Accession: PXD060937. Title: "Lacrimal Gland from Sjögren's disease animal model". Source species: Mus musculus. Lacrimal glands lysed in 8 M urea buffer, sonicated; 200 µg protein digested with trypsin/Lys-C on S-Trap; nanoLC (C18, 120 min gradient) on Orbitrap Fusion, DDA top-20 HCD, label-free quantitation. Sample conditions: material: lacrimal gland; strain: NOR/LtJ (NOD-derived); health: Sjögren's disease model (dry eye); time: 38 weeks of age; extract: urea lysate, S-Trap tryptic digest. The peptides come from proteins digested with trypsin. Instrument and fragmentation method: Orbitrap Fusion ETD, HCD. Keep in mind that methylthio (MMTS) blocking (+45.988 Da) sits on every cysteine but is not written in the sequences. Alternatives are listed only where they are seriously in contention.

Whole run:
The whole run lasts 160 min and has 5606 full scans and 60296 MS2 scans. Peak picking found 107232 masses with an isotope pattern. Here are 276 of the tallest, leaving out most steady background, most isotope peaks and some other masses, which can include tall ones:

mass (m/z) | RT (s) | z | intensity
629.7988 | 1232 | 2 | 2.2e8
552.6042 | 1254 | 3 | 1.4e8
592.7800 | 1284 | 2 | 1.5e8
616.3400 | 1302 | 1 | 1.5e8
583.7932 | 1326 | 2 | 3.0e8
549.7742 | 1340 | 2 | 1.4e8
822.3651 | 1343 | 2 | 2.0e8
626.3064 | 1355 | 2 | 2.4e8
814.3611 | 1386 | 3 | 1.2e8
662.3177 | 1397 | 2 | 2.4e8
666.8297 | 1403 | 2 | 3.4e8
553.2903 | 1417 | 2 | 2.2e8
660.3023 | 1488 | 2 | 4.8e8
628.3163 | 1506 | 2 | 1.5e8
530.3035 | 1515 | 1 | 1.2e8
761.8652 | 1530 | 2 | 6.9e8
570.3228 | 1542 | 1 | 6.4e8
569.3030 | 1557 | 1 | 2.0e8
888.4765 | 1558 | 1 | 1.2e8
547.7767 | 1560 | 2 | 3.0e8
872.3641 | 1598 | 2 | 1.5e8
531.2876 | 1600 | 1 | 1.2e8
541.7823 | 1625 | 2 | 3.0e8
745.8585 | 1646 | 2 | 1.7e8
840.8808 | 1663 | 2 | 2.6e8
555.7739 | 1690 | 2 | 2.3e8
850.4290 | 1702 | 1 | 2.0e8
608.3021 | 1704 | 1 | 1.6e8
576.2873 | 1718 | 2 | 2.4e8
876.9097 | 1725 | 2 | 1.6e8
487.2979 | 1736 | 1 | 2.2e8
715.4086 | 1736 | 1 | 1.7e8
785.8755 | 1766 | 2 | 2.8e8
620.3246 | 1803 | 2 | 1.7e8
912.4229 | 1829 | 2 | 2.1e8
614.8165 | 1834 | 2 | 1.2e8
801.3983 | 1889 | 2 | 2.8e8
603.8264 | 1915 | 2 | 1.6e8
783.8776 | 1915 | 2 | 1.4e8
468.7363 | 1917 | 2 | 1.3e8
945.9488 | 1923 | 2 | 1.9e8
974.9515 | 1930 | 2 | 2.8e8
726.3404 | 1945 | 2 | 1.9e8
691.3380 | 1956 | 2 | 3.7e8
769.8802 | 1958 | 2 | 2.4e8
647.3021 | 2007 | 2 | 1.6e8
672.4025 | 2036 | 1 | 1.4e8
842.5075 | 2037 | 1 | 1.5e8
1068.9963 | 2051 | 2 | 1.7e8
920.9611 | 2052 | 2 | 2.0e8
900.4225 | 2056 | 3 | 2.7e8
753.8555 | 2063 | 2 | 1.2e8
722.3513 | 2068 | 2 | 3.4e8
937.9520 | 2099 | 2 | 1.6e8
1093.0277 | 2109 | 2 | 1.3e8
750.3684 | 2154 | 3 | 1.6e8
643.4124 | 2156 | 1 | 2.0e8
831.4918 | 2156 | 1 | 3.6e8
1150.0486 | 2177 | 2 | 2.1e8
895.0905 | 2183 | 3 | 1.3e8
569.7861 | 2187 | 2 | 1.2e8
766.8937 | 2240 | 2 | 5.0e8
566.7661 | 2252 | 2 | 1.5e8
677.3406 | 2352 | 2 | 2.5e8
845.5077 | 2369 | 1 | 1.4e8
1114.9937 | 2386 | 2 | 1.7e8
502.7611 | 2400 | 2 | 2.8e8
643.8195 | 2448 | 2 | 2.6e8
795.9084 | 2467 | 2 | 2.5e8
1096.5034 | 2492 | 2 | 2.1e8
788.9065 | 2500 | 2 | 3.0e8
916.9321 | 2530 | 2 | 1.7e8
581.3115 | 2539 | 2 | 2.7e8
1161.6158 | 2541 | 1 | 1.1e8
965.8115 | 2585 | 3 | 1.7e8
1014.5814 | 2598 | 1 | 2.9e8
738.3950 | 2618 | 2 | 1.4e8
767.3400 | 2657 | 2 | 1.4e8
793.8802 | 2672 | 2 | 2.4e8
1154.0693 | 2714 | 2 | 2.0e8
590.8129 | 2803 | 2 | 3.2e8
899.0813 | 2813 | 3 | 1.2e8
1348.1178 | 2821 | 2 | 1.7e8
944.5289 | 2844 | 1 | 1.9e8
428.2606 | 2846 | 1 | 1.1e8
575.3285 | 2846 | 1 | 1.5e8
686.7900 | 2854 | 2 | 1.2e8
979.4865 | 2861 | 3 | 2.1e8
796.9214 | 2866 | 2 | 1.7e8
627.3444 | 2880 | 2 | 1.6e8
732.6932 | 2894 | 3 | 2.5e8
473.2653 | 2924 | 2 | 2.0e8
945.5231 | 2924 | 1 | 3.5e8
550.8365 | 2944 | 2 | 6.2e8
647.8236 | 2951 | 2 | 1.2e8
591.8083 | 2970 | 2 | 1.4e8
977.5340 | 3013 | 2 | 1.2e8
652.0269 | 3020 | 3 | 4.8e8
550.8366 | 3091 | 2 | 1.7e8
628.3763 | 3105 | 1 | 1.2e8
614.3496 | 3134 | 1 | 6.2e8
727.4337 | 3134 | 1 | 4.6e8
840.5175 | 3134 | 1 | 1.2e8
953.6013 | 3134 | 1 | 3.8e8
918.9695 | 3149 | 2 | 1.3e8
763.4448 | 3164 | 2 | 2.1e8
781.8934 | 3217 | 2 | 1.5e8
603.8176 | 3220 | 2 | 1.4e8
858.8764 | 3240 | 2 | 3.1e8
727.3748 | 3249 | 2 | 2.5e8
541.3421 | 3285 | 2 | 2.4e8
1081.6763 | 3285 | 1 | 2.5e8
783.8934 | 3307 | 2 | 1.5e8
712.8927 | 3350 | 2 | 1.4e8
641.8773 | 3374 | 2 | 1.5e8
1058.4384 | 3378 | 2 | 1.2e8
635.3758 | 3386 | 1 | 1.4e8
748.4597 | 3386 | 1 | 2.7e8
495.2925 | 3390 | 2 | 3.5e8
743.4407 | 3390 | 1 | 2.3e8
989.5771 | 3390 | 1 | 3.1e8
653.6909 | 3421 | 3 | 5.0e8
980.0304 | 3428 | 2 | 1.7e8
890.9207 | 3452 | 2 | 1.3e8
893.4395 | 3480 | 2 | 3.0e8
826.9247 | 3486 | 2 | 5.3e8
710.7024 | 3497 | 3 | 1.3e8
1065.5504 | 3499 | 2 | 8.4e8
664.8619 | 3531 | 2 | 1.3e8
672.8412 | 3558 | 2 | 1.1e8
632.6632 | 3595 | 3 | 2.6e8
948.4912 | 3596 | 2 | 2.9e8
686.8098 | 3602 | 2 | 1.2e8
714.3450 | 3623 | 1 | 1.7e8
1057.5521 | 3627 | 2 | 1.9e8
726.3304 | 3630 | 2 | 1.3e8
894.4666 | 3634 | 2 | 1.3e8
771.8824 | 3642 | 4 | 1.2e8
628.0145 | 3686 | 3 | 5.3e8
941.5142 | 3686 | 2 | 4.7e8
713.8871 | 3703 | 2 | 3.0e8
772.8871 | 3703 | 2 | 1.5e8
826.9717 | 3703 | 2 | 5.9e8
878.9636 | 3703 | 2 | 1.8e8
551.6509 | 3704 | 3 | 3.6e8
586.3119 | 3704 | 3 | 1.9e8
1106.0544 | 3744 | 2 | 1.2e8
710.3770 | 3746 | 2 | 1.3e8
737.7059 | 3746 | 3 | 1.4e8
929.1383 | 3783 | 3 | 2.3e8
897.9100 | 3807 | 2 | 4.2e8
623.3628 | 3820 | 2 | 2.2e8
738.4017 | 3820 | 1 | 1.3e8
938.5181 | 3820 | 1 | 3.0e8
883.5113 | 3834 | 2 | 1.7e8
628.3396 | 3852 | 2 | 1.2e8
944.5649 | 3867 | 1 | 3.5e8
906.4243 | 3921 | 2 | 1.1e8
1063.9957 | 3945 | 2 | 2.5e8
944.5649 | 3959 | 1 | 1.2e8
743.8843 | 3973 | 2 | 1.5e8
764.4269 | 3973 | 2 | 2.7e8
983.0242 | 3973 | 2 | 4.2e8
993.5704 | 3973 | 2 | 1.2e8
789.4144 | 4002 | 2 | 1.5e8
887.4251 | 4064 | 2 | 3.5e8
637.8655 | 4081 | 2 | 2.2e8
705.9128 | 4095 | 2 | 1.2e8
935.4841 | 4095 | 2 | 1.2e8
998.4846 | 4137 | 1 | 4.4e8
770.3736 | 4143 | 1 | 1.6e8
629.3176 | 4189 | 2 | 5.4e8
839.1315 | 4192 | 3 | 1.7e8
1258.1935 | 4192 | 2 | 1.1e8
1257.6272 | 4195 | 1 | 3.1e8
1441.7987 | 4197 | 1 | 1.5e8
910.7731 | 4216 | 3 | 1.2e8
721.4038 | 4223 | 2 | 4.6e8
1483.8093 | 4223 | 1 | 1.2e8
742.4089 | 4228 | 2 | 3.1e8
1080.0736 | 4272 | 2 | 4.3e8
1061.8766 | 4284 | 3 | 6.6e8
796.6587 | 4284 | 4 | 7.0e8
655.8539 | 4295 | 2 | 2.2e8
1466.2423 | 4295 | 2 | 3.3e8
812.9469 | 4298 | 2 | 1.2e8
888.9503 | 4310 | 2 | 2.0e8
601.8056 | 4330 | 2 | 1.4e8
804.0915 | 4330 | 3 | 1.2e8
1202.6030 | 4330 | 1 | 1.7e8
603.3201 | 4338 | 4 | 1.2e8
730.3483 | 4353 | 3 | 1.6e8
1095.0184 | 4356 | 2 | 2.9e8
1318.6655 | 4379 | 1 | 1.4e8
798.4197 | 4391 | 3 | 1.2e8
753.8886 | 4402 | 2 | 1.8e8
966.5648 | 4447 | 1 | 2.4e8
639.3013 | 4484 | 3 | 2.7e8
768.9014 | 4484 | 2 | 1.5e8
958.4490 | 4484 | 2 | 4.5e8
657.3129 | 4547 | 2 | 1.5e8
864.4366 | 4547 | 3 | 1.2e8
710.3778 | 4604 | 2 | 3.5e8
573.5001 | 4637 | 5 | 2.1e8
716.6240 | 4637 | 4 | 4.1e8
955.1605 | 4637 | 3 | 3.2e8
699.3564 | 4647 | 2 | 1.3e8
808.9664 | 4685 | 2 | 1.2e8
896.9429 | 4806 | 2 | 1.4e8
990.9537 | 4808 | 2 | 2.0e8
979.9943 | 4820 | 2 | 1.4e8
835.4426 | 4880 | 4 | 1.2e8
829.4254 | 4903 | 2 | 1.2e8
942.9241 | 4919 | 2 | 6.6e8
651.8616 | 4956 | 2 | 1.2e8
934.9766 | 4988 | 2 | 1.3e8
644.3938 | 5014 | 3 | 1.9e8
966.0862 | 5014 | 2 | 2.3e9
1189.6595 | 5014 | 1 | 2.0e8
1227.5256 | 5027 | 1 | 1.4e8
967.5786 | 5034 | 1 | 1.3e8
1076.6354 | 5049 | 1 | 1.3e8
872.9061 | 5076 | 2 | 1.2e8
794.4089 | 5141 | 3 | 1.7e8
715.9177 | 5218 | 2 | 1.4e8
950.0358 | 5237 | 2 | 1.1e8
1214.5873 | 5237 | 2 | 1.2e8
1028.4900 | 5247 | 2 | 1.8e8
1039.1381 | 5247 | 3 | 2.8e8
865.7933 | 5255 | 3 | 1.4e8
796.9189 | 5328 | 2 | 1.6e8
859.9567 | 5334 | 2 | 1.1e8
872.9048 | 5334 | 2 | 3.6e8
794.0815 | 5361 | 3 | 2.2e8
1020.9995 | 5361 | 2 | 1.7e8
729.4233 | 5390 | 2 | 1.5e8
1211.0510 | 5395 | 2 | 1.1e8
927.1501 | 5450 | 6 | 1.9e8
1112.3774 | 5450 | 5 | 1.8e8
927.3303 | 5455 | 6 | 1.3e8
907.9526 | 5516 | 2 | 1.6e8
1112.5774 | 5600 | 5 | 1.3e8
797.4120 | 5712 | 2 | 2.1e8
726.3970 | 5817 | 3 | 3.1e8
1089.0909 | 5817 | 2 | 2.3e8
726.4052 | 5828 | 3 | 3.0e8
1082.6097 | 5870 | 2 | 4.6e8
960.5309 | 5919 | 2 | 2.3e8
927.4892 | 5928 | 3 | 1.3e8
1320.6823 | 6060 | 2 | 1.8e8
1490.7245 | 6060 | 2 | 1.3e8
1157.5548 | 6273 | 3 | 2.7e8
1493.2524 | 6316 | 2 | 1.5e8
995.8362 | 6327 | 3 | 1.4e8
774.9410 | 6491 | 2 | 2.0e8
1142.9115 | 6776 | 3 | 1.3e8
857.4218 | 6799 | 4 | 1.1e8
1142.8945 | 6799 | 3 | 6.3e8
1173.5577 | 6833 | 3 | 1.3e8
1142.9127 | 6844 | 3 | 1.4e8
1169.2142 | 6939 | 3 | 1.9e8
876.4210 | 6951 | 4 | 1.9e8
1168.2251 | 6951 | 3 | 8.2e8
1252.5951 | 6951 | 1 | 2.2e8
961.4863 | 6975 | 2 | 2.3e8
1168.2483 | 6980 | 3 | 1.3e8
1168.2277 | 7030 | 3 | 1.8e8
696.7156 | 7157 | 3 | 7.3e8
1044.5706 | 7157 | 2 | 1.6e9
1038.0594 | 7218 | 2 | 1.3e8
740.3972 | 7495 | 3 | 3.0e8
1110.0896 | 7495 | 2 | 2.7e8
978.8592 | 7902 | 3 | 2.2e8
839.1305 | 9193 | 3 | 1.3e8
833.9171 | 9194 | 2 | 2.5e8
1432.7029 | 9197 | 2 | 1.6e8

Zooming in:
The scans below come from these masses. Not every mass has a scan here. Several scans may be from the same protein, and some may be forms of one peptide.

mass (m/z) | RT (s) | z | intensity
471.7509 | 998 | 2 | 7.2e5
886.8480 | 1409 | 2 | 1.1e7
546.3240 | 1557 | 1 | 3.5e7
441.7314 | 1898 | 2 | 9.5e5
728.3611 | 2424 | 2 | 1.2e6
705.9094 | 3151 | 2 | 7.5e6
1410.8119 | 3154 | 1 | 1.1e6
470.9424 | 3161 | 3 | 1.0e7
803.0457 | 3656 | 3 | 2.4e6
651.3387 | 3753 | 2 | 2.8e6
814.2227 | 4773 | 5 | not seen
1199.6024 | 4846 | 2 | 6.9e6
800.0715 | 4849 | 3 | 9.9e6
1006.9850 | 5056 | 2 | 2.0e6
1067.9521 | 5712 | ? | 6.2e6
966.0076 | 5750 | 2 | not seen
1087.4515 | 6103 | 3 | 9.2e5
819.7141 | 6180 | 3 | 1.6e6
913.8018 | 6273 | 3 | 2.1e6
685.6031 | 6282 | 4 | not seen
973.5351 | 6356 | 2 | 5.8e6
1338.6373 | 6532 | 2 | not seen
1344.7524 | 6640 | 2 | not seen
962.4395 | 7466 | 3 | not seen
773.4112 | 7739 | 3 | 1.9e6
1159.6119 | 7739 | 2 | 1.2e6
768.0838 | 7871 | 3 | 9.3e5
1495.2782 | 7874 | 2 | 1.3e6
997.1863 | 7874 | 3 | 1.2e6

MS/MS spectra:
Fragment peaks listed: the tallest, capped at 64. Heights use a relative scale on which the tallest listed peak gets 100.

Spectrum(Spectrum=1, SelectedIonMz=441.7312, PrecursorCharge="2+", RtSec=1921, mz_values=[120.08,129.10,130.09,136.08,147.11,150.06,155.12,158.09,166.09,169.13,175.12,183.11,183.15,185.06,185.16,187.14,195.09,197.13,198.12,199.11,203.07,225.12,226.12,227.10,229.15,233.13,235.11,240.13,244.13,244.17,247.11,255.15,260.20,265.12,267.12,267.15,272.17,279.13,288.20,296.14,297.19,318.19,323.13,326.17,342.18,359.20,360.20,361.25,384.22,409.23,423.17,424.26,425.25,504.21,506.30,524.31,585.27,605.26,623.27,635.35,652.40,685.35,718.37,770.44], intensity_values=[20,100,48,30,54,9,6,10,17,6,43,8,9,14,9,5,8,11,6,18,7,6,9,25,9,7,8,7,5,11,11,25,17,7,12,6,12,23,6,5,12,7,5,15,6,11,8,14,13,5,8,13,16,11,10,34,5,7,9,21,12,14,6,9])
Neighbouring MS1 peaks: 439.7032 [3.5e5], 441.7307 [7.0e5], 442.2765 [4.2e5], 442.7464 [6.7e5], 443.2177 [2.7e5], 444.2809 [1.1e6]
Likeliest peptide: DDKYTLK [99%]
Fragment matches: y1-H2O (129.10), y1 (147.11), y1-NH3 (130.09), y4 (524.31), immonium Y (136.08), y2 (260.20), y3 (361.25), y6²⁺ (384.22), y5 (652.40), b4-H2O (504.21), y4-H2O (506.30), b5 (623.27), a2 (203.07), y5-NH3²⁺ (318.19), b5-H2O (605.26)

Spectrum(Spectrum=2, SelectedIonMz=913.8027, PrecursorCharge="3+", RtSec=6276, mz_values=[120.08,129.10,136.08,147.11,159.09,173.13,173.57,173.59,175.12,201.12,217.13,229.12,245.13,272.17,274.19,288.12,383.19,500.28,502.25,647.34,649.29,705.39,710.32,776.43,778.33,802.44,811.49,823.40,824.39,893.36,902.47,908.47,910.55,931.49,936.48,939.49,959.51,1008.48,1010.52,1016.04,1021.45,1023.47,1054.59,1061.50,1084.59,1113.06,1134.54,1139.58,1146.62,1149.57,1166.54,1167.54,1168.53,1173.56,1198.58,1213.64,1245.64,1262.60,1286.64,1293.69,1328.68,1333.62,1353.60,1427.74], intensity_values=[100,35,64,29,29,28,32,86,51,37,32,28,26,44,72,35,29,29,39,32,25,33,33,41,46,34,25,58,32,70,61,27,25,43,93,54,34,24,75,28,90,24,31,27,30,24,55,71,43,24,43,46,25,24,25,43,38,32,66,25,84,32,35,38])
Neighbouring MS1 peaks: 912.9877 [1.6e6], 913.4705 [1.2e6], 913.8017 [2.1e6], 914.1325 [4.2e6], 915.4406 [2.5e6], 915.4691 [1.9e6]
Likeliest peptide: DNTIEHLLPLFLAQLKDECPEVR [99%]
Fragment matches: immonium F (120.08), b8 (936.48), y8 (1021.45), y2 (274.19), y19-H2O²⁺ (1139.58), y7 (893.36), y15²⁺ (902.47), b7 (823.40), y9 (1134.54), y1 (175.12), y6 (778.33), b10 (1146.62), b6 (710.32), y10 (1262.60), y11 (1333.62), b11²⁺ (647.34), y4 (500.28), b11 (1293.69), y5 (649.29)

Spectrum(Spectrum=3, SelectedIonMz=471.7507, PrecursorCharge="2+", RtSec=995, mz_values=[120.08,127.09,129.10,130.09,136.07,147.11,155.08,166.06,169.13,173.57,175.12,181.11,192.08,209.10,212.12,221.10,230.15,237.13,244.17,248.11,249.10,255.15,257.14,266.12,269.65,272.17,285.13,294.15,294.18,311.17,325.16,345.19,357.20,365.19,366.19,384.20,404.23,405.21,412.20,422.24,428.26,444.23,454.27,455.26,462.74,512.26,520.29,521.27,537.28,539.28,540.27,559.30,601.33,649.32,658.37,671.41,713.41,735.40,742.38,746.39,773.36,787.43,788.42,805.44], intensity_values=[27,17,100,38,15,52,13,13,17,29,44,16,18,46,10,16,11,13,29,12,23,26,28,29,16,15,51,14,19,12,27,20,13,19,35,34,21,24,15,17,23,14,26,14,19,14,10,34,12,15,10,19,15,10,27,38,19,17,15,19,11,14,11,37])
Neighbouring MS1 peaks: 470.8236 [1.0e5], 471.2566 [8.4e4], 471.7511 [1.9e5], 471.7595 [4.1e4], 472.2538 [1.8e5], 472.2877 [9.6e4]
Likeliest peptide: HFVHQFK [99%]
Fragment matches: y1-H2O (129.10), y1 (147.11), b2 (285.13), y1-NH3 (130.09), y6 (805.44), b3-H2O (366.19), b3 (384.20), b4 (521.27), a2 (257.14), y5 (658.37), immonium F (120.08), b5²⁺ (325.16), y3-NH3 (405.21), y3-H2O (404.23), p-H2O²⁺ (462.74), int. VHQ (365.19), y2 (294.18), y4 (559.30), y3 (422.24), int. FVHQ (512.26), y6-NH3 (788.42), b5 (649.32)

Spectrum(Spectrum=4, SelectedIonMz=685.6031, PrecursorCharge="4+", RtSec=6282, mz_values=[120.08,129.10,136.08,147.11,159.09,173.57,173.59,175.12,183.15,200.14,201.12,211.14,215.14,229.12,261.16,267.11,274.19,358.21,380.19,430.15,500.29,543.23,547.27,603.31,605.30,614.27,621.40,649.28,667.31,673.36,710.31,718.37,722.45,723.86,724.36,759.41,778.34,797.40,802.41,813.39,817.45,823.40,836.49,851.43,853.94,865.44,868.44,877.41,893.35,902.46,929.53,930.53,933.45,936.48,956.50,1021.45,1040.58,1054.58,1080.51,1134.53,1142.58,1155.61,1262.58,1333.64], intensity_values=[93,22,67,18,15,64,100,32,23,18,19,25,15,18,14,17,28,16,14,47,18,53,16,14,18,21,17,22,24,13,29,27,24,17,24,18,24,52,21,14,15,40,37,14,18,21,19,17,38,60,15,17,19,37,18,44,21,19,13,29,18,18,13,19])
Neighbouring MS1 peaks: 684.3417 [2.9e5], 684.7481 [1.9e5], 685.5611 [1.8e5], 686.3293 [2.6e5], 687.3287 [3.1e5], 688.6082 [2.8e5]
The same neutral mass as scan 2, at another charge and at about the same time. Shared peaks include that scan's y5, y6, y7, y8, y9, y10, y11 and y15²⁺.
Likeliest peptide: DNTIEHLLPLFLAQLKDECPEVR [99%]
Fragment matches: immonium F (120.08), y15²⁺ (902.46), y13²⁺ (797.40), y8 (1021.45), b7 (823.40), y7 (893.35), b8 (936.48), y1 (175.12), y9 (1134.53), b6 (710.31), y2 (274.19), y12²⁺ iso1 (724.36), y6 (778.34), y11²⁺ (667.31), y5 (649.28), y11 (1333.64), y14²⁺ (853.94), y4 (500.29), y12²⁺ (723.86), int. PLF (358.21), int. IEH (380.19), y10 (1262.58)
Probably co-isolated: AGEYSVMYDGFNTFTILK (3+, m/z 686.00): y1 (147.11), y5 (621.40), y6 (722.45), y7 (836.49), y9 (1040.58), y10 (1155.61)

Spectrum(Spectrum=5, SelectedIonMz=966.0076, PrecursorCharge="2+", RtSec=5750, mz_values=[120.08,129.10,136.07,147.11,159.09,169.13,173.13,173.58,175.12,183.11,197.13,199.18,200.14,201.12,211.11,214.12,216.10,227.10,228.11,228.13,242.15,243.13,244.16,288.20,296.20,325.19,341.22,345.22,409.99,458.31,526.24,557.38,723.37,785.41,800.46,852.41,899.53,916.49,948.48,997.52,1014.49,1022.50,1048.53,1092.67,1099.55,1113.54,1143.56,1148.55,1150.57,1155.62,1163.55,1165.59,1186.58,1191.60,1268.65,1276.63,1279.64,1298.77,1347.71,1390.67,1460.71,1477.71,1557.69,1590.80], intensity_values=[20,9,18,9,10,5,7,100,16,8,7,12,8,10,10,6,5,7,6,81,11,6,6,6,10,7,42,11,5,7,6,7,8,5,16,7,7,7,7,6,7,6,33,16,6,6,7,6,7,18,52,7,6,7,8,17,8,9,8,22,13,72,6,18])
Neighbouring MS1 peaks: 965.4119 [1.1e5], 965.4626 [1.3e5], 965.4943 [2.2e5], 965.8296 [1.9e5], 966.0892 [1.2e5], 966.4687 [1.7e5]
Likeliest peptide: LNIISNLDCVNEVIGIR [99%]
Fragment matches: b2 (228.13), y13 (1477.71), y10 (1163.55), b3 (341.22), y9 (1048.53), y12 (1390.67), y14 (1590.80), y11 (1276.63), y7 (800.46), y1 (175.12), y3 (345.22), b2-NH3 (211.11), int. IS (201.12), int. IS-H2O (183.11), a2 (200.14), y8 (899.53), y4 (458.31), int. IS-CO (173.13), y5 (557.38), y2 (288.20), int. VN (214.12), b10-H2O (1113.54)

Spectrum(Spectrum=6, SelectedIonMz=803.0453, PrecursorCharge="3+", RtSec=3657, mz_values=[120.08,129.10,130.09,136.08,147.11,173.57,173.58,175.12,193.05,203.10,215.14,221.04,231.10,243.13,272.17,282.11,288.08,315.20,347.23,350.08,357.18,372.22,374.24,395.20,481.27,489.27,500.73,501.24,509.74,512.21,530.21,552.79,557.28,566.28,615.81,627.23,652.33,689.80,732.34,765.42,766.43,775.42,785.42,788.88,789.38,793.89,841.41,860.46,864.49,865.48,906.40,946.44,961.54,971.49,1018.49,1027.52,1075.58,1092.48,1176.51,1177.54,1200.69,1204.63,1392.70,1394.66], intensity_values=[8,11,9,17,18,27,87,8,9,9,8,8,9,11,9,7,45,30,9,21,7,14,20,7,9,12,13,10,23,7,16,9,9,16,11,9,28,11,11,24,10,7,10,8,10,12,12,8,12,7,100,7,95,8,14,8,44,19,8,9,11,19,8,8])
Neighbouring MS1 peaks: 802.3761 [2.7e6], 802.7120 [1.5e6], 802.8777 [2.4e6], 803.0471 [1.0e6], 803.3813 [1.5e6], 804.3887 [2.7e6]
Likeliest peptide: TEALNHHNTLVCSVTDFYPAK isolated at M+1 [90%]
Fragment matches: y3 (315.20), b9²⁺ (509.74), y1 (147.11), immonium Y (136.08), b10²⁺ (566.28), b9-H2O²⁺ (500.73), y7 (841.41), y1-H2O (129.10), b11²⁺ (615.81), y1-NH3 (130.09), b10-H2O²⁺ (557.28), b2 (231.10), a2 (203.10), y9 (1027.52), y10 (1176.51), immonium F (120.08)

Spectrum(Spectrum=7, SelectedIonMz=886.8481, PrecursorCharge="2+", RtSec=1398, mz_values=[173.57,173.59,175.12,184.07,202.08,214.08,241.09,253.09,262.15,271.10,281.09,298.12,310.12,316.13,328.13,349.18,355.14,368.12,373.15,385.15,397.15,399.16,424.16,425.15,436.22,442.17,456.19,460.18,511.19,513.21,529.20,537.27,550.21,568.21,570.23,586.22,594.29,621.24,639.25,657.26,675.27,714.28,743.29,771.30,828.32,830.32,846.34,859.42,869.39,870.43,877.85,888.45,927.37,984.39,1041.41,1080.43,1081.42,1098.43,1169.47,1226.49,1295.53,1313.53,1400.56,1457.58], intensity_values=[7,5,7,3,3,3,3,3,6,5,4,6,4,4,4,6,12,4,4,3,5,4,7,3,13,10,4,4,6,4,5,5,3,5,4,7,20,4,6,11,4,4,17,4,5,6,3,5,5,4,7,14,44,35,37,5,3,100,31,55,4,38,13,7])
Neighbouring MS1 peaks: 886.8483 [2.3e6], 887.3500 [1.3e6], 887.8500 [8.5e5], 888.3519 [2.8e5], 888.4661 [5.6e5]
Likeliest peptide: SGGGGGSSGAGGGPSCGTSSSR [99%]
Fragment matches: y12 (1098.43), y14 (1226.49), y9 (927.37), y15 (1313.53), y11 (1041.41), y10 (984.39), y13 (1169.47), y6 (594.29), y7 (743.29), y4 (436.22), y16 (1400.56), b6-H2O (355.14), y15²⁺ (657.26), b7-H2O (442.17), p-H2O²⁺ (877.85), y1 (175.12), y17 (1457.58), b9-H2O (586.22), y8 (830.32), b5-H2O (298.12), y3 (349.18), y2 (262.15), b8-H2O (529.20), y12-H2O (1080.43), y5 (537.27), b13-H2O (828.32), b12-H2O (771.30), b10 (675.27), b7 (460.18), b6 (373.15), b11-H2O (714.28), b5 (316.13), b4-H2O (241.09), b3 (202.08), b13 (846.34), y12-NH3 (1081.42), b3-H2O (184.07)

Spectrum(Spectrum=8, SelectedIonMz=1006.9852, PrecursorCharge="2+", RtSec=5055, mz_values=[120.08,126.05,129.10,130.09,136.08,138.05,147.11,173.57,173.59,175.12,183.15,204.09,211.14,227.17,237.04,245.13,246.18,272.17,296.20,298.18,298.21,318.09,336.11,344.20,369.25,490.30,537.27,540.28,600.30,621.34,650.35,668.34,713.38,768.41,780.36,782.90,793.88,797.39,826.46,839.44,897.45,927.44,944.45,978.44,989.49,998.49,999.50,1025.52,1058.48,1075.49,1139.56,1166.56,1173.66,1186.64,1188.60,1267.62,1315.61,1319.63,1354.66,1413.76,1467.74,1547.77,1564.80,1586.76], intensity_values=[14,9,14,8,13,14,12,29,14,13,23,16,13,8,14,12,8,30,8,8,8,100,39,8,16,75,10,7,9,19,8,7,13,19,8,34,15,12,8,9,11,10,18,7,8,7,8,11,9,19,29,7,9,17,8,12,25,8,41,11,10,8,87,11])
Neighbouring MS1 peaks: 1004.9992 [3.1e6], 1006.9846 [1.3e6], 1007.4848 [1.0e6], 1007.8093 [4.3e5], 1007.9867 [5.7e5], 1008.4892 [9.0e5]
Likeliest peptide: CSVLPLSQNQEFMPFVK [99%]
Fragment matches: b3-H2O (318.09), y13 (1564.80), y4 (490.30), y11 (1354.66), b3 (336.11), y13²⁺ (782.90), y9 (1139.56), int. LP-CO (183.15), y5 (621.34), y6 (768.41), immonium F (120.08), b2 (237.04), y1-H2O (129.10), int. LP (211.14), y1 (147.11), int. PF (245.13), y10 (1267.62), y7 (897.45), y8 (1025.52), y12 (1467.74), y14²⁺ (839.44), y1-NH3 (130.09), y2 (246.18), int. PLS (298.18), y13-NH3 (1547.77), int. PFV (344.20), int. PLSQN (540.28), int. PLSQNQ (668.34)

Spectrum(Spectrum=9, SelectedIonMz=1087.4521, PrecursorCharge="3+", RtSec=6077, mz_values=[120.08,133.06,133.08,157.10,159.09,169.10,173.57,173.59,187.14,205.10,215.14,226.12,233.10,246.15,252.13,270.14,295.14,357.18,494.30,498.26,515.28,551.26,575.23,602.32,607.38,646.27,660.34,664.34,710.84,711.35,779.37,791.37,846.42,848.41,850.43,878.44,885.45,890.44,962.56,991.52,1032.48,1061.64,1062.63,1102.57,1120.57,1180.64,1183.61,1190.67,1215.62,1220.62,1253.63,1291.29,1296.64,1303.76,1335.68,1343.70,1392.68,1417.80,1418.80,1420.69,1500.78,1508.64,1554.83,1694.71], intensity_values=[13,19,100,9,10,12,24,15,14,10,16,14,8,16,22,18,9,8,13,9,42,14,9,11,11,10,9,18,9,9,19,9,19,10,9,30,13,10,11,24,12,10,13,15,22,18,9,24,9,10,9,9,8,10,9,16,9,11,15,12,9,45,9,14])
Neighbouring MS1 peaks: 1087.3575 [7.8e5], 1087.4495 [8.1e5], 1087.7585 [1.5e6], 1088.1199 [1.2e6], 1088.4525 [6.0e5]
Likeliest peptide: QWNYACMPTPQSLGEPTECWWEEINR [60%]; another sequence or form [40%]
Fragment matches: y11 (1508.64), y6 (846.42), y13 (1694.71), immonium W (159.09), b5-NH3 (646.27), y5 (660.34), b4-NH3 (575.23)

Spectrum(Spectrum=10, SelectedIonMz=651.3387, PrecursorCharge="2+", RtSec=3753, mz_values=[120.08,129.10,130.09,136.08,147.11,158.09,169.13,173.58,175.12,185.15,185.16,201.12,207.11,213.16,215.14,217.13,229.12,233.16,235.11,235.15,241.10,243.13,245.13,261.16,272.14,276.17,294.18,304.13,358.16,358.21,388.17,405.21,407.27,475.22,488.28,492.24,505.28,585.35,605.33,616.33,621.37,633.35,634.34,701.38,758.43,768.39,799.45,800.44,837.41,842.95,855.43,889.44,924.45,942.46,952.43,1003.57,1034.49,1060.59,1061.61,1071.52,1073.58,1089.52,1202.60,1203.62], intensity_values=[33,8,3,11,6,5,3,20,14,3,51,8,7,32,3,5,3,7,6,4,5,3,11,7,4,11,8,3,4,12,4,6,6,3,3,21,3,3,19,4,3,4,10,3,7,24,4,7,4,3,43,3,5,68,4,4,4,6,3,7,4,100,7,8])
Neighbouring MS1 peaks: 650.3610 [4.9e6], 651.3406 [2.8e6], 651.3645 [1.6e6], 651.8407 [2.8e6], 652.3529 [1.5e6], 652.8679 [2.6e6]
Likeliest peptide: VLFSSYLSETR [99%]
Fragment matches: y9 (1089.52), y8 (942.46), a2 (185.16), y7 (855.43), immonium F (120.08), b2 (213.16), y6 (768.39), y4 (492.24), y5 (605.33), y1 (175.12), y2 (276.17), immonium Y (136.08), int. LS (201.12), y10 iso1 (1203.62), int. LF (261.16), y10 (1202.60), int. LF-CO (233.16), int. FS-CO (207.11), y9-H2O (1071.52), y3 (405.21), int. FS (235.11), y1-NH3 (158.09), y8-H2O (924.45), y7-H2O (837.41), y4-NH3 (475.22)

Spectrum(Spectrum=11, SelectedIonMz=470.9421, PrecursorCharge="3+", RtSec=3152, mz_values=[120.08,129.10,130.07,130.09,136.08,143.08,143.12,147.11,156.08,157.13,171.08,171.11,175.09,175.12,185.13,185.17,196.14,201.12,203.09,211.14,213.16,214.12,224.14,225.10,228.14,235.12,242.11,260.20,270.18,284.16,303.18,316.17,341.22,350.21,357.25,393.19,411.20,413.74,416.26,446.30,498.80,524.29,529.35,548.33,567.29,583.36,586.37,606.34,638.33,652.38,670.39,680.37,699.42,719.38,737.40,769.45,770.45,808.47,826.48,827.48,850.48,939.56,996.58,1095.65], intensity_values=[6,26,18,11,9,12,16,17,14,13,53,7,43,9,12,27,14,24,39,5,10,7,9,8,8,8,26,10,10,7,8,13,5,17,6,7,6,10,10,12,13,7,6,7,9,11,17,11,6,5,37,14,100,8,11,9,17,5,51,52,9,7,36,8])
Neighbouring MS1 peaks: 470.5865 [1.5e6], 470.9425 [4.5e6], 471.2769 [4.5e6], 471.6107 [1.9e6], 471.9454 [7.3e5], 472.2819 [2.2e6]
Likeliest peptide: MALVGLGVSHSVLK [99%]
Fragment matches: y8 iso1 (827.48), y8 (826.48), a2 (175.09), b2 (203.09), y6 (670.39), y10 (996.58), y1-H2O (129.10), y1 (147.11), y10²⁺ (498.80), b3 (316.17), y4 (446.30), y1-NH3 (130.09), y5 (583.36), int. LVG (270.18), y2 (260.20), y8²⁺ (413.74), y7 (769.45), int. GLG (228.14), y11 (1095.65), y11²⁺ (548.33), y9 (939.56), int. VSHS (411.20), y8-H2O (808.47), int. ALVG (341.22), y6-H2O (652.38)

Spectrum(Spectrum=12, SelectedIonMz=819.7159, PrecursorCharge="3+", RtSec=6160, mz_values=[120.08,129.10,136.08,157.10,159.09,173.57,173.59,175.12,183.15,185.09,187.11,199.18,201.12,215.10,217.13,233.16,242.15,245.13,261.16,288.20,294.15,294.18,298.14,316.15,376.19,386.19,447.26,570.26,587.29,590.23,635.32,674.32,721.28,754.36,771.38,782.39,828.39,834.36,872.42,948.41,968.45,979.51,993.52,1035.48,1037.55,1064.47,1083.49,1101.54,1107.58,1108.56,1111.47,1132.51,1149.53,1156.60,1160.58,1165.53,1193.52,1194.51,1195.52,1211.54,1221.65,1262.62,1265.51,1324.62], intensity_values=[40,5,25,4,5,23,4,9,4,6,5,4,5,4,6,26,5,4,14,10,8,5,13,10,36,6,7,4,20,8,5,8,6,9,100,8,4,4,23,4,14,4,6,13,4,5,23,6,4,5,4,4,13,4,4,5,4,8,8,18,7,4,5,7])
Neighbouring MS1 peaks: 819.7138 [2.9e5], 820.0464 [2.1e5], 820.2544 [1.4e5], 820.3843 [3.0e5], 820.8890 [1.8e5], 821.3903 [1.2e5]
Likeliest peptide: FIDVPTLCEMLNYTPSPSNNR [99%]
Fragment matches: y7 (771.38), immonium F (120.08), b3 (376.19), a2 (233.16), immonium Y (136.08), y8 (872.42), y5 (587.29), b2 (261.16), y9 (1035.48), y10 (1149.53), y1 (175.12), y7-NH3 (754.36), y6 (674.32), int. PTLCE (590.23), y5²⁺ (294.15), b10 (1195.52), y7²⁺ (386.19), int. PS (185.09), b9 (1064.47), int. DV-CO (187.11), y5-NH3 (570.26), y11 (1262.62), int. DV (215.10), int. PS-CO (157.10), y10-NH3 (1132.51)

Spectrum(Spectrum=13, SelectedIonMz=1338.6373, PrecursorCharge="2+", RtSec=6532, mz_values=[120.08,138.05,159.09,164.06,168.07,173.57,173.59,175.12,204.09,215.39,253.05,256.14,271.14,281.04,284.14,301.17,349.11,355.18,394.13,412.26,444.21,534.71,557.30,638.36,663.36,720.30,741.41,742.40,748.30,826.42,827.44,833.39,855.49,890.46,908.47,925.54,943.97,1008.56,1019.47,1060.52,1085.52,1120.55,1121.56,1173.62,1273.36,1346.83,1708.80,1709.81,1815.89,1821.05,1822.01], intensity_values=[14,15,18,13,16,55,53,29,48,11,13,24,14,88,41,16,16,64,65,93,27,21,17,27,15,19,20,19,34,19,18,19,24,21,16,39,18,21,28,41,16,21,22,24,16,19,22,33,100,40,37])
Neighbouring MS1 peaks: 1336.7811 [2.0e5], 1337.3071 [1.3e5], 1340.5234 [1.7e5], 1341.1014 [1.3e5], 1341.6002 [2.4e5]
Likeliest peptide: CMLLPWAPADMLDLSFSTPEPPAK [90%]
Fragment matches: y17 (1815.89), y4 (412.26), b2 (281.04), b3 (394.13), int. PWA (355.18), y10 (1060.52), y6 (638.36), y11 (1173.62), y8 (826.42), immonium W (159.09), y18²⁺ (943.97), y20²⁺ (1085.52), immonium F (120.08), a2 (253.05)

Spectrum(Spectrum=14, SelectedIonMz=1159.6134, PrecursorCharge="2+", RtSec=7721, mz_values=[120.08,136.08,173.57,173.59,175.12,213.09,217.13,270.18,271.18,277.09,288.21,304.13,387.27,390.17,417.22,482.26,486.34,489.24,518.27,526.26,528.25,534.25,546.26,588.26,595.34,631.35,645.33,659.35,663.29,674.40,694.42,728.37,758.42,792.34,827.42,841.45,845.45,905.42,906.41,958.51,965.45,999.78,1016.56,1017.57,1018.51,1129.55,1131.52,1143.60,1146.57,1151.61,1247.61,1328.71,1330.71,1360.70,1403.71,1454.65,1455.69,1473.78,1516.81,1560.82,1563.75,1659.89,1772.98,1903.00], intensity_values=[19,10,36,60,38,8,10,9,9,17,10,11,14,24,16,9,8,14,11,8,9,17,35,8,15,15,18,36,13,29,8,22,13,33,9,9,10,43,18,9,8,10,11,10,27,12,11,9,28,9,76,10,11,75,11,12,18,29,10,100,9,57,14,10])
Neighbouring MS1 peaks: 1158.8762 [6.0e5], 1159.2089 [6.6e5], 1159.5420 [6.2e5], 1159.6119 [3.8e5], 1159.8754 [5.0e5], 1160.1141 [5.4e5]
Likeliest peptide: LGVM(+15.99)ELVSLLTQIIEETEER [99%]
Fragment matches: y13 (1560.82), y10 (1247.61), y11 (1360.70), y14 (1659.89), y7 (905.42), y1 (175.12), b6 (659.35), b5 (546.26), y6 (792.34), y12 (1473.78), y9 (1146.57), y8 (1018.51), int. M(+15.99)EL (390.17), y4 (534.25), int. M(+15.99)E (277.09), b4 (417.22), a6 (631.35), b6-CH4SO (595.34), y15 (1772.98), int. VM(+15.99)EL (489.24), b7 (758.42), y5 (663.29), a5 (518.27), b8 (845.45), b8-H2O (827.42), b5-H2O (528.25), b5-CH4SO (482.26), b3 (270.18)

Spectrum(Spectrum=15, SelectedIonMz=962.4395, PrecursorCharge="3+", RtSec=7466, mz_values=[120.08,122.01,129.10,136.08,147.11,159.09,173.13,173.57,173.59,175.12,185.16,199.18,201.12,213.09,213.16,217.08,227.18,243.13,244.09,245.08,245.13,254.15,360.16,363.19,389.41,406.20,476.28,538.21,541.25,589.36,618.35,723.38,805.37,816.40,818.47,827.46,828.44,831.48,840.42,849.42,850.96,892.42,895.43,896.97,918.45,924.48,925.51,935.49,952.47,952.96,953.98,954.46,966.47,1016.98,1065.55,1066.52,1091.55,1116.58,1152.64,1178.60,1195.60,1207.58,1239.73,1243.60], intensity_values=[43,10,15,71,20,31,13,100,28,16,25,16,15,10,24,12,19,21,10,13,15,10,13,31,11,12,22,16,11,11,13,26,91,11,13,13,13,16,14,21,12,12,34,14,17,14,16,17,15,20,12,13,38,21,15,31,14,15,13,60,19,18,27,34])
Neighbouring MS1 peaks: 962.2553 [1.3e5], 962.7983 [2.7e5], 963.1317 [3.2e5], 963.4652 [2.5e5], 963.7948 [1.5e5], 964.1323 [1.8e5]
Likeliest peptide: LVLEYLSACDECYISEMELLLSEK [90%]
Fragment matches: immonium Y (136.08), y10 (1178.60), y3 (363.19), a2 (185.16), b2 (213.16), y4 (476.28), y1 (147.11), y7 (831.48), y1-H2O (129.10), b7 (818.47), b5 (618.35), y5 (589.36)

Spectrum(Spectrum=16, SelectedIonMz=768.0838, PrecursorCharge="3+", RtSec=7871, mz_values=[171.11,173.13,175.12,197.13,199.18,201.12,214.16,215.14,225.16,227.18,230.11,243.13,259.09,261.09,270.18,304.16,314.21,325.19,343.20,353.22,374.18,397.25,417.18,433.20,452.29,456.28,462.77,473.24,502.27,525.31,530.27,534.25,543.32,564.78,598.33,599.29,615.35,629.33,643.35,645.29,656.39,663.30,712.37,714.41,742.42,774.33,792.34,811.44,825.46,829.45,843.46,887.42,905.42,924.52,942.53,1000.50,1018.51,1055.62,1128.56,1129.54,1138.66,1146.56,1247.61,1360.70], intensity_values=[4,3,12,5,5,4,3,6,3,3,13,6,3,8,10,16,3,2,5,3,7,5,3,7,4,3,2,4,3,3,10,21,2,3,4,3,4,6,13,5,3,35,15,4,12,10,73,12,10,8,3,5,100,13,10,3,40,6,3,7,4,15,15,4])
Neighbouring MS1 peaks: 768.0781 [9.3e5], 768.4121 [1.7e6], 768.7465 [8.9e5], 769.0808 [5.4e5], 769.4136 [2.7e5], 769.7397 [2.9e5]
Relative to scan 14, the neutral mass is about 15.98 Da lighter. The peaks in common include scan 14's y4, y5, y6, y7, y8, y9, y10 and y11. Shifted by that mass: scan 14's b5 to 530.27, b6 to 643.35, b7 to 742.42, b8 to 829.45.
Likeliest peptide: LGVMELVSLLTQIIEETEER [90%]
Fragment matches: y7 (905.42), y6 (792.34), y8 (1018.51), y5 (663.30), y4 (534.25), y2 (304.16), y10 (1247.61), y9 (1146.56), b9-H2O (924.52), b6 (643.35), int. TQ (230.11), b7 (742.42), b8-H2O (811.44), y1 (175.12), y6-H2O (774.33), b9 (942.53), b3 (270.18), b5 (530.27), b8 (829.45), int. ME (261.09), int. MEL (374.18), y9-NH3 (1129.54), y3 (433.20), int. LT (215.14), b10 (1055.62), int. EL (243.13), int. LTQ (343.20), y5-H2O (645.29), y7-H2O (887.42), int. LL-CO (199.18), int. LT-H2O (197.13), b11-H2O (1138.66), int. SL (201.12), a6 (615.35), int. VMEL (473.24), y11 (1360.70), b2 (171.11), int. GVME (417.18), a5 (502.27), y8-H2O (1000.50), int. SLL (314.21), int. LL (227.18), y9-H2O (1128.56), int. LLTQ (456.28), y9-H2O²⁺ (564.78), int. SL-CO (173.13), int. EE (259.09), int. LTQ-H2O (325.19)

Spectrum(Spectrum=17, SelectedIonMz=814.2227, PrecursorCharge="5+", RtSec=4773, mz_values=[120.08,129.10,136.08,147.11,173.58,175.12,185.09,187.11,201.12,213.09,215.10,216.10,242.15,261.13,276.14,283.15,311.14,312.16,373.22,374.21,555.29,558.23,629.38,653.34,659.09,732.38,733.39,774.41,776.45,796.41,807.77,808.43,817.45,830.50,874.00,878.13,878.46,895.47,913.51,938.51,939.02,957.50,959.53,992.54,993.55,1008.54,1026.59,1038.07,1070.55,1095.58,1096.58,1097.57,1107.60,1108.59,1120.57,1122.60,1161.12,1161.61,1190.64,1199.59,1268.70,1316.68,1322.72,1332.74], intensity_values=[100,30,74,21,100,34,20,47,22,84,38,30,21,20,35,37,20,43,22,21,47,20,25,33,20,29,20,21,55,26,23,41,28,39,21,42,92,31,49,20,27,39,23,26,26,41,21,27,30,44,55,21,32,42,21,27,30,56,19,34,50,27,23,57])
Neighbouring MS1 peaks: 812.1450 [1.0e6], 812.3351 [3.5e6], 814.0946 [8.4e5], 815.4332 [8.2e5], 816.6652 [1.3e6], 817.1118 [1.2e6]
Likeliest peptide: FQQAPHSVLVTNIPDVMDAQELHDILEIHFQKPTR [99%]
Fragment matches: immonium F (120.08), y22³⁺ iso1 (878.46), y19²⁺ iso1 (1161.61), y6 (776.45), y10 (1268.70), y7 (913.51), y18²⁺ (1095.58), int. PDV (312.16), y22³⁺ (878.13), b9 (1008.54), y13-H2O²⁺ (808.43), b2 (276.14), y1 (175.12), b12-NH3²⁺ (653.34), b10 (1107.60), b8 (895.47), y19²⁺ (1161.12), y13²⁺ (817.45), y22²⁺ (1316.68), y15²⁺ iso1 (939.02), y17²⁺ (1038.07), y16-H2O²⁺ (993.55), y5 (629.38), b12 (1322.72), y3 (373.22), y4-H2O²⁺ (242.15), y19³⁺ (774.41), y14²⁺ (874.00), y8 (1026.59), y15²⁺ (938.51), int. PDVMD (558.23), b11-H2O (1190.64)

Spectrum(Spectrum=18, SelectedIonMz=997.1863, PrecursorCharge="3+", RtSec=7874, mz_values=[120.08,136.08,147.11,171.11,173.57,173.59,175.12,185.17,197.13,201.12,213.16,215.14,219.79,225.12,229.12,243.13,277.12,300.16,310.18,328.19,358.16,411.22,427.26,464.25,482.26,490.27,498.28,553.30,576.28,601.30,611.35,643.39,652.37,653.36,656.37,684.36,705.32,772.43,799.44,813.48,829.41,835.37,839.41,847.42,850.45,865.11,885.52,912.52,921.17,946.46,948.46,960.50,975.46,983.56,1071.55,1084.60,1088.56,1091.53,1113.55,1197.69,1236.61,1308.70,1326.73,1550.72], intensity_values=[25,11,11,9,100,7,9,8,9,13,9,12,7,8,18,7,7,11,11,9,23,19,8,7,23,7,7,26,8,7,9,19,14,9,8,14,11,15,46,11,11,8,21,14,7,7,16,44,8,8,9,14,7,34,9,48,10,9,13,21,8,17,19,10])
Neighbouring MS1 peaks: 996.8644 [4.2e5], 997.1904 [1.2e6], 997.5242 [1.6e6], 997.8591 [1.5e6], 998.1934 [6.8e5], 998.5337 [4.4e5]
Likeliest peptide: LDELGGVYLQFEEGLELTALFVAATYK [99%]
Fragment matches: y10 (1084.60), y7 (799.44), y8 (912.52), y9 (983.56), y5 (553.30), immonium F (120.08), b3 (358.16), y4 (482.26), y11 (1197.69), y3 (411.22), y12 (1326.73), b2 (229.12), b7 (684.36), y6 (652.37), b8 (847.42), b9 (960.50), a2 (201.12), int. LT (215.14), y1 (147.11), y2 (310.18), immonium Y (136.08), int. ELG (300.16), b8-H2O (829.41), b10 (1088.56), b14 (1550.72), b10-NH3 (1071.55), int. LG (171.11), int. LT-H2O (197.13), int. EL-H2O (225.12), a7 (656.37), y4-H2O (464.25), int. FE (277.12), int. EL (243.13)

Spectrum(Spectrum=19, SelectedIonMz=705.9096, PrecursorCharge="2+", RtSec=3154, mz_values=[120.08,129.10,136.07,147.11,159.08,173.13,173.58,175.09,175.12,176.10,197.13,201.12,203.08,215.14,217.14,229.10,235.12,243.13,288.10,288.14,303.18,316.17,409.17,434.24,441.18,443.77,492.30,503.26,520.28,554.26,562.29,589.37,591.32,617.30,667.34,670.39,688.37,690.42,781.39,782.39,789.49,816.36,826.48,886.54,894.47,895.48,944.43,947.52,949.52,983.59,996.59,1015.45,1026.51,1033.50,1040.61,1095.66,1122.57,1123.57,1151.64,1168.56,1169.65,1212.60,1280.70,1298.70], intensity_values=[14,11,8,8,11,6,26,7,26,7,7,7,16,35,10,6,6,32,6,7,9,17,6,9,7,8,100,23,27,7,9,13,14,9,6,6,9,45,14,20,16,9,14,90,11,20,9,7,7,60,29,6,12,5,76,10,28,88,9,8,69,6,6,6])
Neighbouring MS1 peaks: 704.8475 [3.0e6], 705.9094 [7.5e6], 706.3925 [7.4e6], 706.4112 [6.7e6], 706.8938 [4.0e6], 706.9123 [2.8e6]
The same neutral mass as scan 11, in a different charge state and at about the same time. Recurring here: that scan's b2, b3, y1, y6, y8, y10 and y11.
Likeliest peptide: MALVGLGVSHSVLK [90%]
Fragment matches: y10 (996.59), b3 (316.17), b2 (203.08), y8 (826.48), y1-H2O (129.10), y11 (1095.66), b12 (1151.64), y1 (147.11), a2 (175.09), b10-H2O (947.52), y6 (670.39)
Probably co-isolated: LEEGPPVTTVLTR (2+, m/z 706.39): y1 (175.12), b2 (243.13), y5 (589.37), y6 (690.42), y7 (789.49), y8 (886.54), y9 (983.59), y10 (1040.61), y11 (1169.65), y12 (1298.70)

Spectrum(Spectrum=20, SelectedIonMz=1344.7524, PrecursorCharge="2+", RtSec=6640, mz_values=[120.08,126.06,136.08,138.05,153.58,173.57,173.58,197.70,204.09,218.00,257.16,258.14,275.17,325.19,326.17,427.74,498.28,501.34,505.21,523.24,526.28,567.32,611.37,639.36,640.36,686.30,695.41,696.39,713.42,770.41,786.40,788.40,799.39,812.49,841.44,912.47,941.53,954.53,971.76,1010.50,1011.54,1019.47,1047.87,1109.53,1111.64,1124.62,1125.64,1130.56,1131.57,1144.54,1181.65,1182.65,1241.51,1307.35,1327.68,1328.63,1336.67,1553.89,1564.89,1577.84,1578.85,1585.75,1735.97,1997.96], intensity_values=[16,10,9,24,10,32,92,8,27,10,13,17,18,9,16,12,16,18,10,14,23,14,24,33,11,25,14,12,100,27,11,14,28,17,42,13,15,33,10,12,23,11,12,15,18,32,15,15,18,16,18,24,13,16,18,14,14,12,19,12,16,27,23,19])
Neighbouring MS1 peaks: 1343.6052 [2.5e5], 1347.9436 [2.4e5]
Likeliest peptide: FGLAHLMALGLGPWLAVEVPDLIQK [99%]
Fragment matches: y6 (713.42), b8 (841.44), b9 (954.53), b6 (639.36), b11 (1124.62), b7 (770.41), b12 iso1 (1182.65), a6 (611.37), b5 (526.28), b10 (1011.54), y14 (1564.89), y2 (275.17), y4 (501.34), y10 (1111.64), b12 (1181.65), y2-NH3 (258.14), y7 (812.49), immonium F (120.08), int. EVP (326.17), a5 (498.28), y8 (941.53), int. PDLIQ (567.32), y6-H2O (695.41), y6-NH3 (696.39), int. GLGP (325.19)

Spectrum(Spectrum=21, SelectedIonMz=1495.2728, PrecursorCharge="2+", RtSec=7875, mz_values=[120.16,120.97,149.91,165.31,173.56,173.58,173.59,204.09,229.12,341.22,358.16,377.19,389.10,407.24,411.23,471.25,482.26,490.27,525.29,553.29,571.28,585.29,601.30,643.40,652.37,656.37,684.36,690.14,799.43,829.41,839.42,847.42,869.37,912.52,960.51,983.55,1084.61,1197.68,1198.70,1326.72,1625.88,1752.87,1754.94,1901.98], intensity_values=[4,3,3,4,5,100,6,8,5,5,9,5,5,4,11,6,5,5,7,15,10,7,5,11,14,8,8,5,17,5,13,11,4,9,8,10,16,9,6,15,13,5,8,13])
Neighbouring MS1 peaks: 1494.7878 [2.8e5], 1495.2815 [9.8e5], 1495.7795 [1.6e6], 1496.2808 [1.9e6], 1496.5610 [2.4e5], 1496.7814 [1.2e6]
Same neutral mass as scan 18, at another charge and at about the same time. Recurring here: scan 18's y5, y6, y7, y8, y9, y10, y11 and y12.
Likeliest peptide: LDELGGVYLQFEEGLELTALFVAATYK [99%]
Fragment matches: y7 (799.43), y10 (1084.61), y5 (553.29), y12 (1326.72), y6 (652.37), y15 (1625.88), y17 (1901.98), b8 (847.42), y3 (411.23), y9 (983.55), b3 (358.16), y11 (1197.68), y8 (912.52), b7 (684.36), b9 (960.51), y16 (1754.94), b6 (585.29), b4 (471.25), b2 (229.12), y4 (482.26), b8-H2O (829.41)

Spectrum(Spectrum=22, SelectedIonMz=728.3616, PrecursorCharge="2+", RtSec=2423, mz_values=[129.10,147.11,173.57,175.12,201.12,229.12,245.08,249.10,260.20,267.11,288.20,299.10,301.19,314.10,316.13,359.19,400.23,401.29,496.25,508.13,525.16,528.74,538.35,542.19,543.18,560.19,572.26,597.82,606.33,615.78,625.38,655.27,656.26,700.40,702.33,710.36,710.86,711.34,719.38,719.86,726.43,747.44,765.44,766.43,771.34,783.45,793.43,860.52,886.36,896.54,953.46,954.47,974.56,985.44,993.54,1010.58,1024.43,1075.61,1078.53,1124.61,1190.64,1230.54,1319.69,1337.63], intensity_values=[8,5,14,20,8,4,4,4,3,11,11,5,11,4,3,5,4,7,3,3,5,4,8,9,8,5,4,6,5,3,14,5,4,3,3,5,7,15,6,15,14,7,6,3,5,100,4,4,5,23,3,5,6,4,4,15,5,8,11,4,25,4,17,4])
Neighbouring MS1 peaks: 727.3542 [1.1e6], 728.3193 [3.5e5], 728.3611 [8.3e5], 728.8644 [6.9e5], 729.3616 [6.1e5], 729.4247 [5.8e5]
Likeliest peptide: EDSNNLGTSHLLR [99%]
Fragment matches: y7 (783.45), y8 (896.54), y1 (175.12), y9 (1010.58), p-NH3²⁺ (719.86), y6 (726.43), y5 (625.38), y2 (288.20), b5-H2O (542.19), y4 (538.35), b5-NH3 (543.18), y3 (401.29), y11-NH3²⁺ (597.82), y7-H2O (765.44), b6-H2O (655.27), y11²⁺ (606.33), b5 (560.19), int. LGTS (359.19), b6-NH3 (656.26), y9-NH3 (993.54), b2 (245.08), y10 (1124.61), b3-H2O (314.10), int. SNN (316.13), y7-NH3 (766.43)

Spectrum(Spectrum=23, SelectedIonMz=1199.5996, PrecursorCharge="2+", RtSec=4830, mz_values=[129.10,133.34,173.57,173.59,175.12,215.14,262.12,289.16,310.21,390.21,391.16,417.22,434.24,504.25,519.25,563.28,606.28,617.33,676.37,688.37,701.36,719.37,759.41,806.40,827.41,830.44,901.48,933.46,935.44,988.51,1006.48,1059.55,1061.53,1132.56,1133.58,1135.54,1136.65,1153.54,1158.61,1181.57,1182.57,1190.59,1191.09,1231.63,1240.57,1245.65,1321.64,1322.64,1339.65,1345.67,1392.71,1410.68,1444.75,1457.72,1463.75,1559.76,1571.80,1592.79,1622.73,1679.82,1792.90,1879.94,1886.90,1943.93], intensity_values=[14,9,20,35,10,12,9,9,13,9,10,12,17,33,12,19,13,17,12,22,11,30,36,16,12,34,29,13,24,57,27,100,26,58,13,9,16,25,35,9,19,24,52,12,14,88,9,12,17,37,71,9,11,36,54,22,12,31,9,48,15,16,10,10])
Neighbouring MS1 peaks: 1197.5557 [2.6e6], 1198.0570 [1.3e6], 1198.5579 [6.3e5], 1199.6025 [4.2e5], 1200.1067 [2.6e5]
Likeliest peptide: KNFESLSEAFSVASAAAALSQNR [99%]
Fragment matches: y11 (1059.55), y13 (1245.65), y14 (1392.71), y10 (988.51), y15 (1463.75), p-NH3²⁺ (1191.09), y17 (1679.82), y7 (759.41), y12 (1158.61), y8 (830.44), y4 (504.25), y16 (1592.79), b6 (719.37), y9 (901.48), b9 (1006.48), b10 (1153.54), p-H2O²⁺ (1190.59), b8 (935.44), y6 (688.37), y5 (617.33), b12 (1339.65), b7 (806.40), y19 (1879.94), y18 (1792.90), b11 (1240.57), b5 (606.28), b4 (519.25), b12-H2O iso1 (1322.64), y3 (417.22), b6-H2O (701.36), y1 (175.12), int. NFE (391.16), b13 (1410.68), b3 (390.21), b12-H2O (1321.64), y22²⁺ (1135.54), int. NF (262.12), y2 (289.16)

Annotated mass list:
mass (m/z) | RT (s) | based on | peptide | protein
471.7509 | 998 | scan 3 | HFVHQFK | H2-Ab1
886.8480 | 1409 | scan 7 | SGGGGGSSGAGGGPSCGTSSSR | Spcs2
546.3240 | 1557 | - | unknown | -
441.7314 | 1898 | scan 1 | DDKYTLK | Spcs2
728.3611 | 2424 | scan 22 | EDSNNLGTSHLLR | Uqcrc2
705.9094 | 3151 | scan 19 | MALVGLGVSHSVLK | Uqcrc2
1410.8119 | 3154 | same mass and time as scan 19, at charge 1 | MALVGLGVSHSVLK | Uqcrc2
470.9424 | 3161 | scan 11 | MALVGLGVSHSVLK | Uqcrc2
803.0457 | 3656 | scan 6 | TEALNHHNTLVCSVTDFYPAK isolated at M+1 | H2-Ab1 (or a close relative)
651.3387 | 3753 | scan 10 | VLFSSYLSETR | Eppk1
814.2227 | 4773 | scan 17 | FQQAPHSVLVTNIPDVMDAQELHDILEIHFQKPTR | Ifi35
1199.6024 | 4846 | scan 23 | KNFESLSEAFSVASAAAALSQNR | Rpn2
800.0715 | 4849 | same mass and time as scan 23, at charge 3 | KNFESLSEAFSVASAAAALSQNR | Rpn2
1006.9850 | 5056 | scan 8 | CSVLPLSQNQEFMPFVK | Gars1
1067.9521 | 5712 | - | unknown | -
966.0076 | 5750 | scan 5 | LNIISNLDCVNEVIGIR | Ppp2r1a (or a close relative)
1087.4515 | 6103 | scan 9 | QWNYACMPTPQSLGEPTECWWEEINR (uncertain) | Dpt, if the peptide is right
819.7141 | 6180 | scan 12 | FIDVPTLCEMLNYTPSPSNNR | Mpi
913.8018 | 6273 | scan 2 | DNTIEHLLPLFLAQLKDECPEVR | Ppp2r1a
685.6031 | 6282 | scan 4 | DNTIEHLLPLFLAQLKDECPEVR | Ppp2r1a
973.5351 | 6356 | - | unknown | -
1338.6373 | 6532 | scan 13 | CMLLPWAPADMLDLSFSTPEPPAK | Ttll12
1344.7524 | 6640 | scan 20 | FGLAHLMALGLGPWLAVEVPDLIQK | Ufc1
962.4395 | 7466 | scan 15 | LVLEYLSACDECYISEMELLLSEK | Gars1
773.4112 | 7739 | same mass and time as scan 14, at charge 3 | LGVM(+15.99)ELVSLLTQIIEETEER | Eppk1
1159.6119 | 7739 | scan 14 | LGVM(+15.99)ELVSLLTQIIEETEER | Eppk1
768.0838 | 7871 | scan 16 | LGVMELVSLLTQIIEETEER | Eppk1
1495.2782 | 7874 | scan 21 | LDELGGVYLQFEEGLELTALFVAATYK | Rpn2
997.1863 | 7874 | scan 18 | LDELGGVYLQFEEGLELTALFVAATYK | Rpn2

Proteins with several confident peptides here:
- Scans 1 and 7: 2 peptides of Signal peptidase complex subunit 2 (Spcs2, Q9CYN2). These scans cover residues 11-32 and 167-173 of its 226 residues.
- Scans 2, 4 and 5: 2 peptides of Serine/threonine-protein phosphatase 2A 65 kDa regulatory subunit A alpha isoform (Ppp2r1a, Q76MZ3). These scans cover residues 359-398 of its 589 residues. 1 of the peptides could also come from a close relative.
- Scans 3 and 6: 2 peptides of Ig-like domain-containing protein (H2-Ab1, Q3TBE1). These scans cover residues 33-39 and 132-152 of its 263 residues. 1 of the peptides could also come from a close relative.
- Scans 8 and 15: 2 peptides of Glycine--tRNA ligase (Gars1, Q9CZD3). These scans cover residues 504-527 and 606-622 of its 729 residues.
- Scans 10, 14 and 16: 2 peptides of Epiplakin (Eppk1, Q8R0W0). These scans cover residues 2649-2659 and 2672-2691 of its 6548 residues.
- Scans 11, 19 and 22: 2 peptides of Cytochrome b-c1 complex subunit 2, mitochondrial (Uqcrc2, Q9DB77). These scans cover residues 72-84 and 218-231 of its 453 residues.
- Scans 18, 21 and 23: 2 peptides of Dolichyl-diphosphooligosaccharide--protein glycosyltransferase subunit 2 (Rpn2, Q9DBG6). These scans cover residues 191-217 and 244-266 of its 631 residues.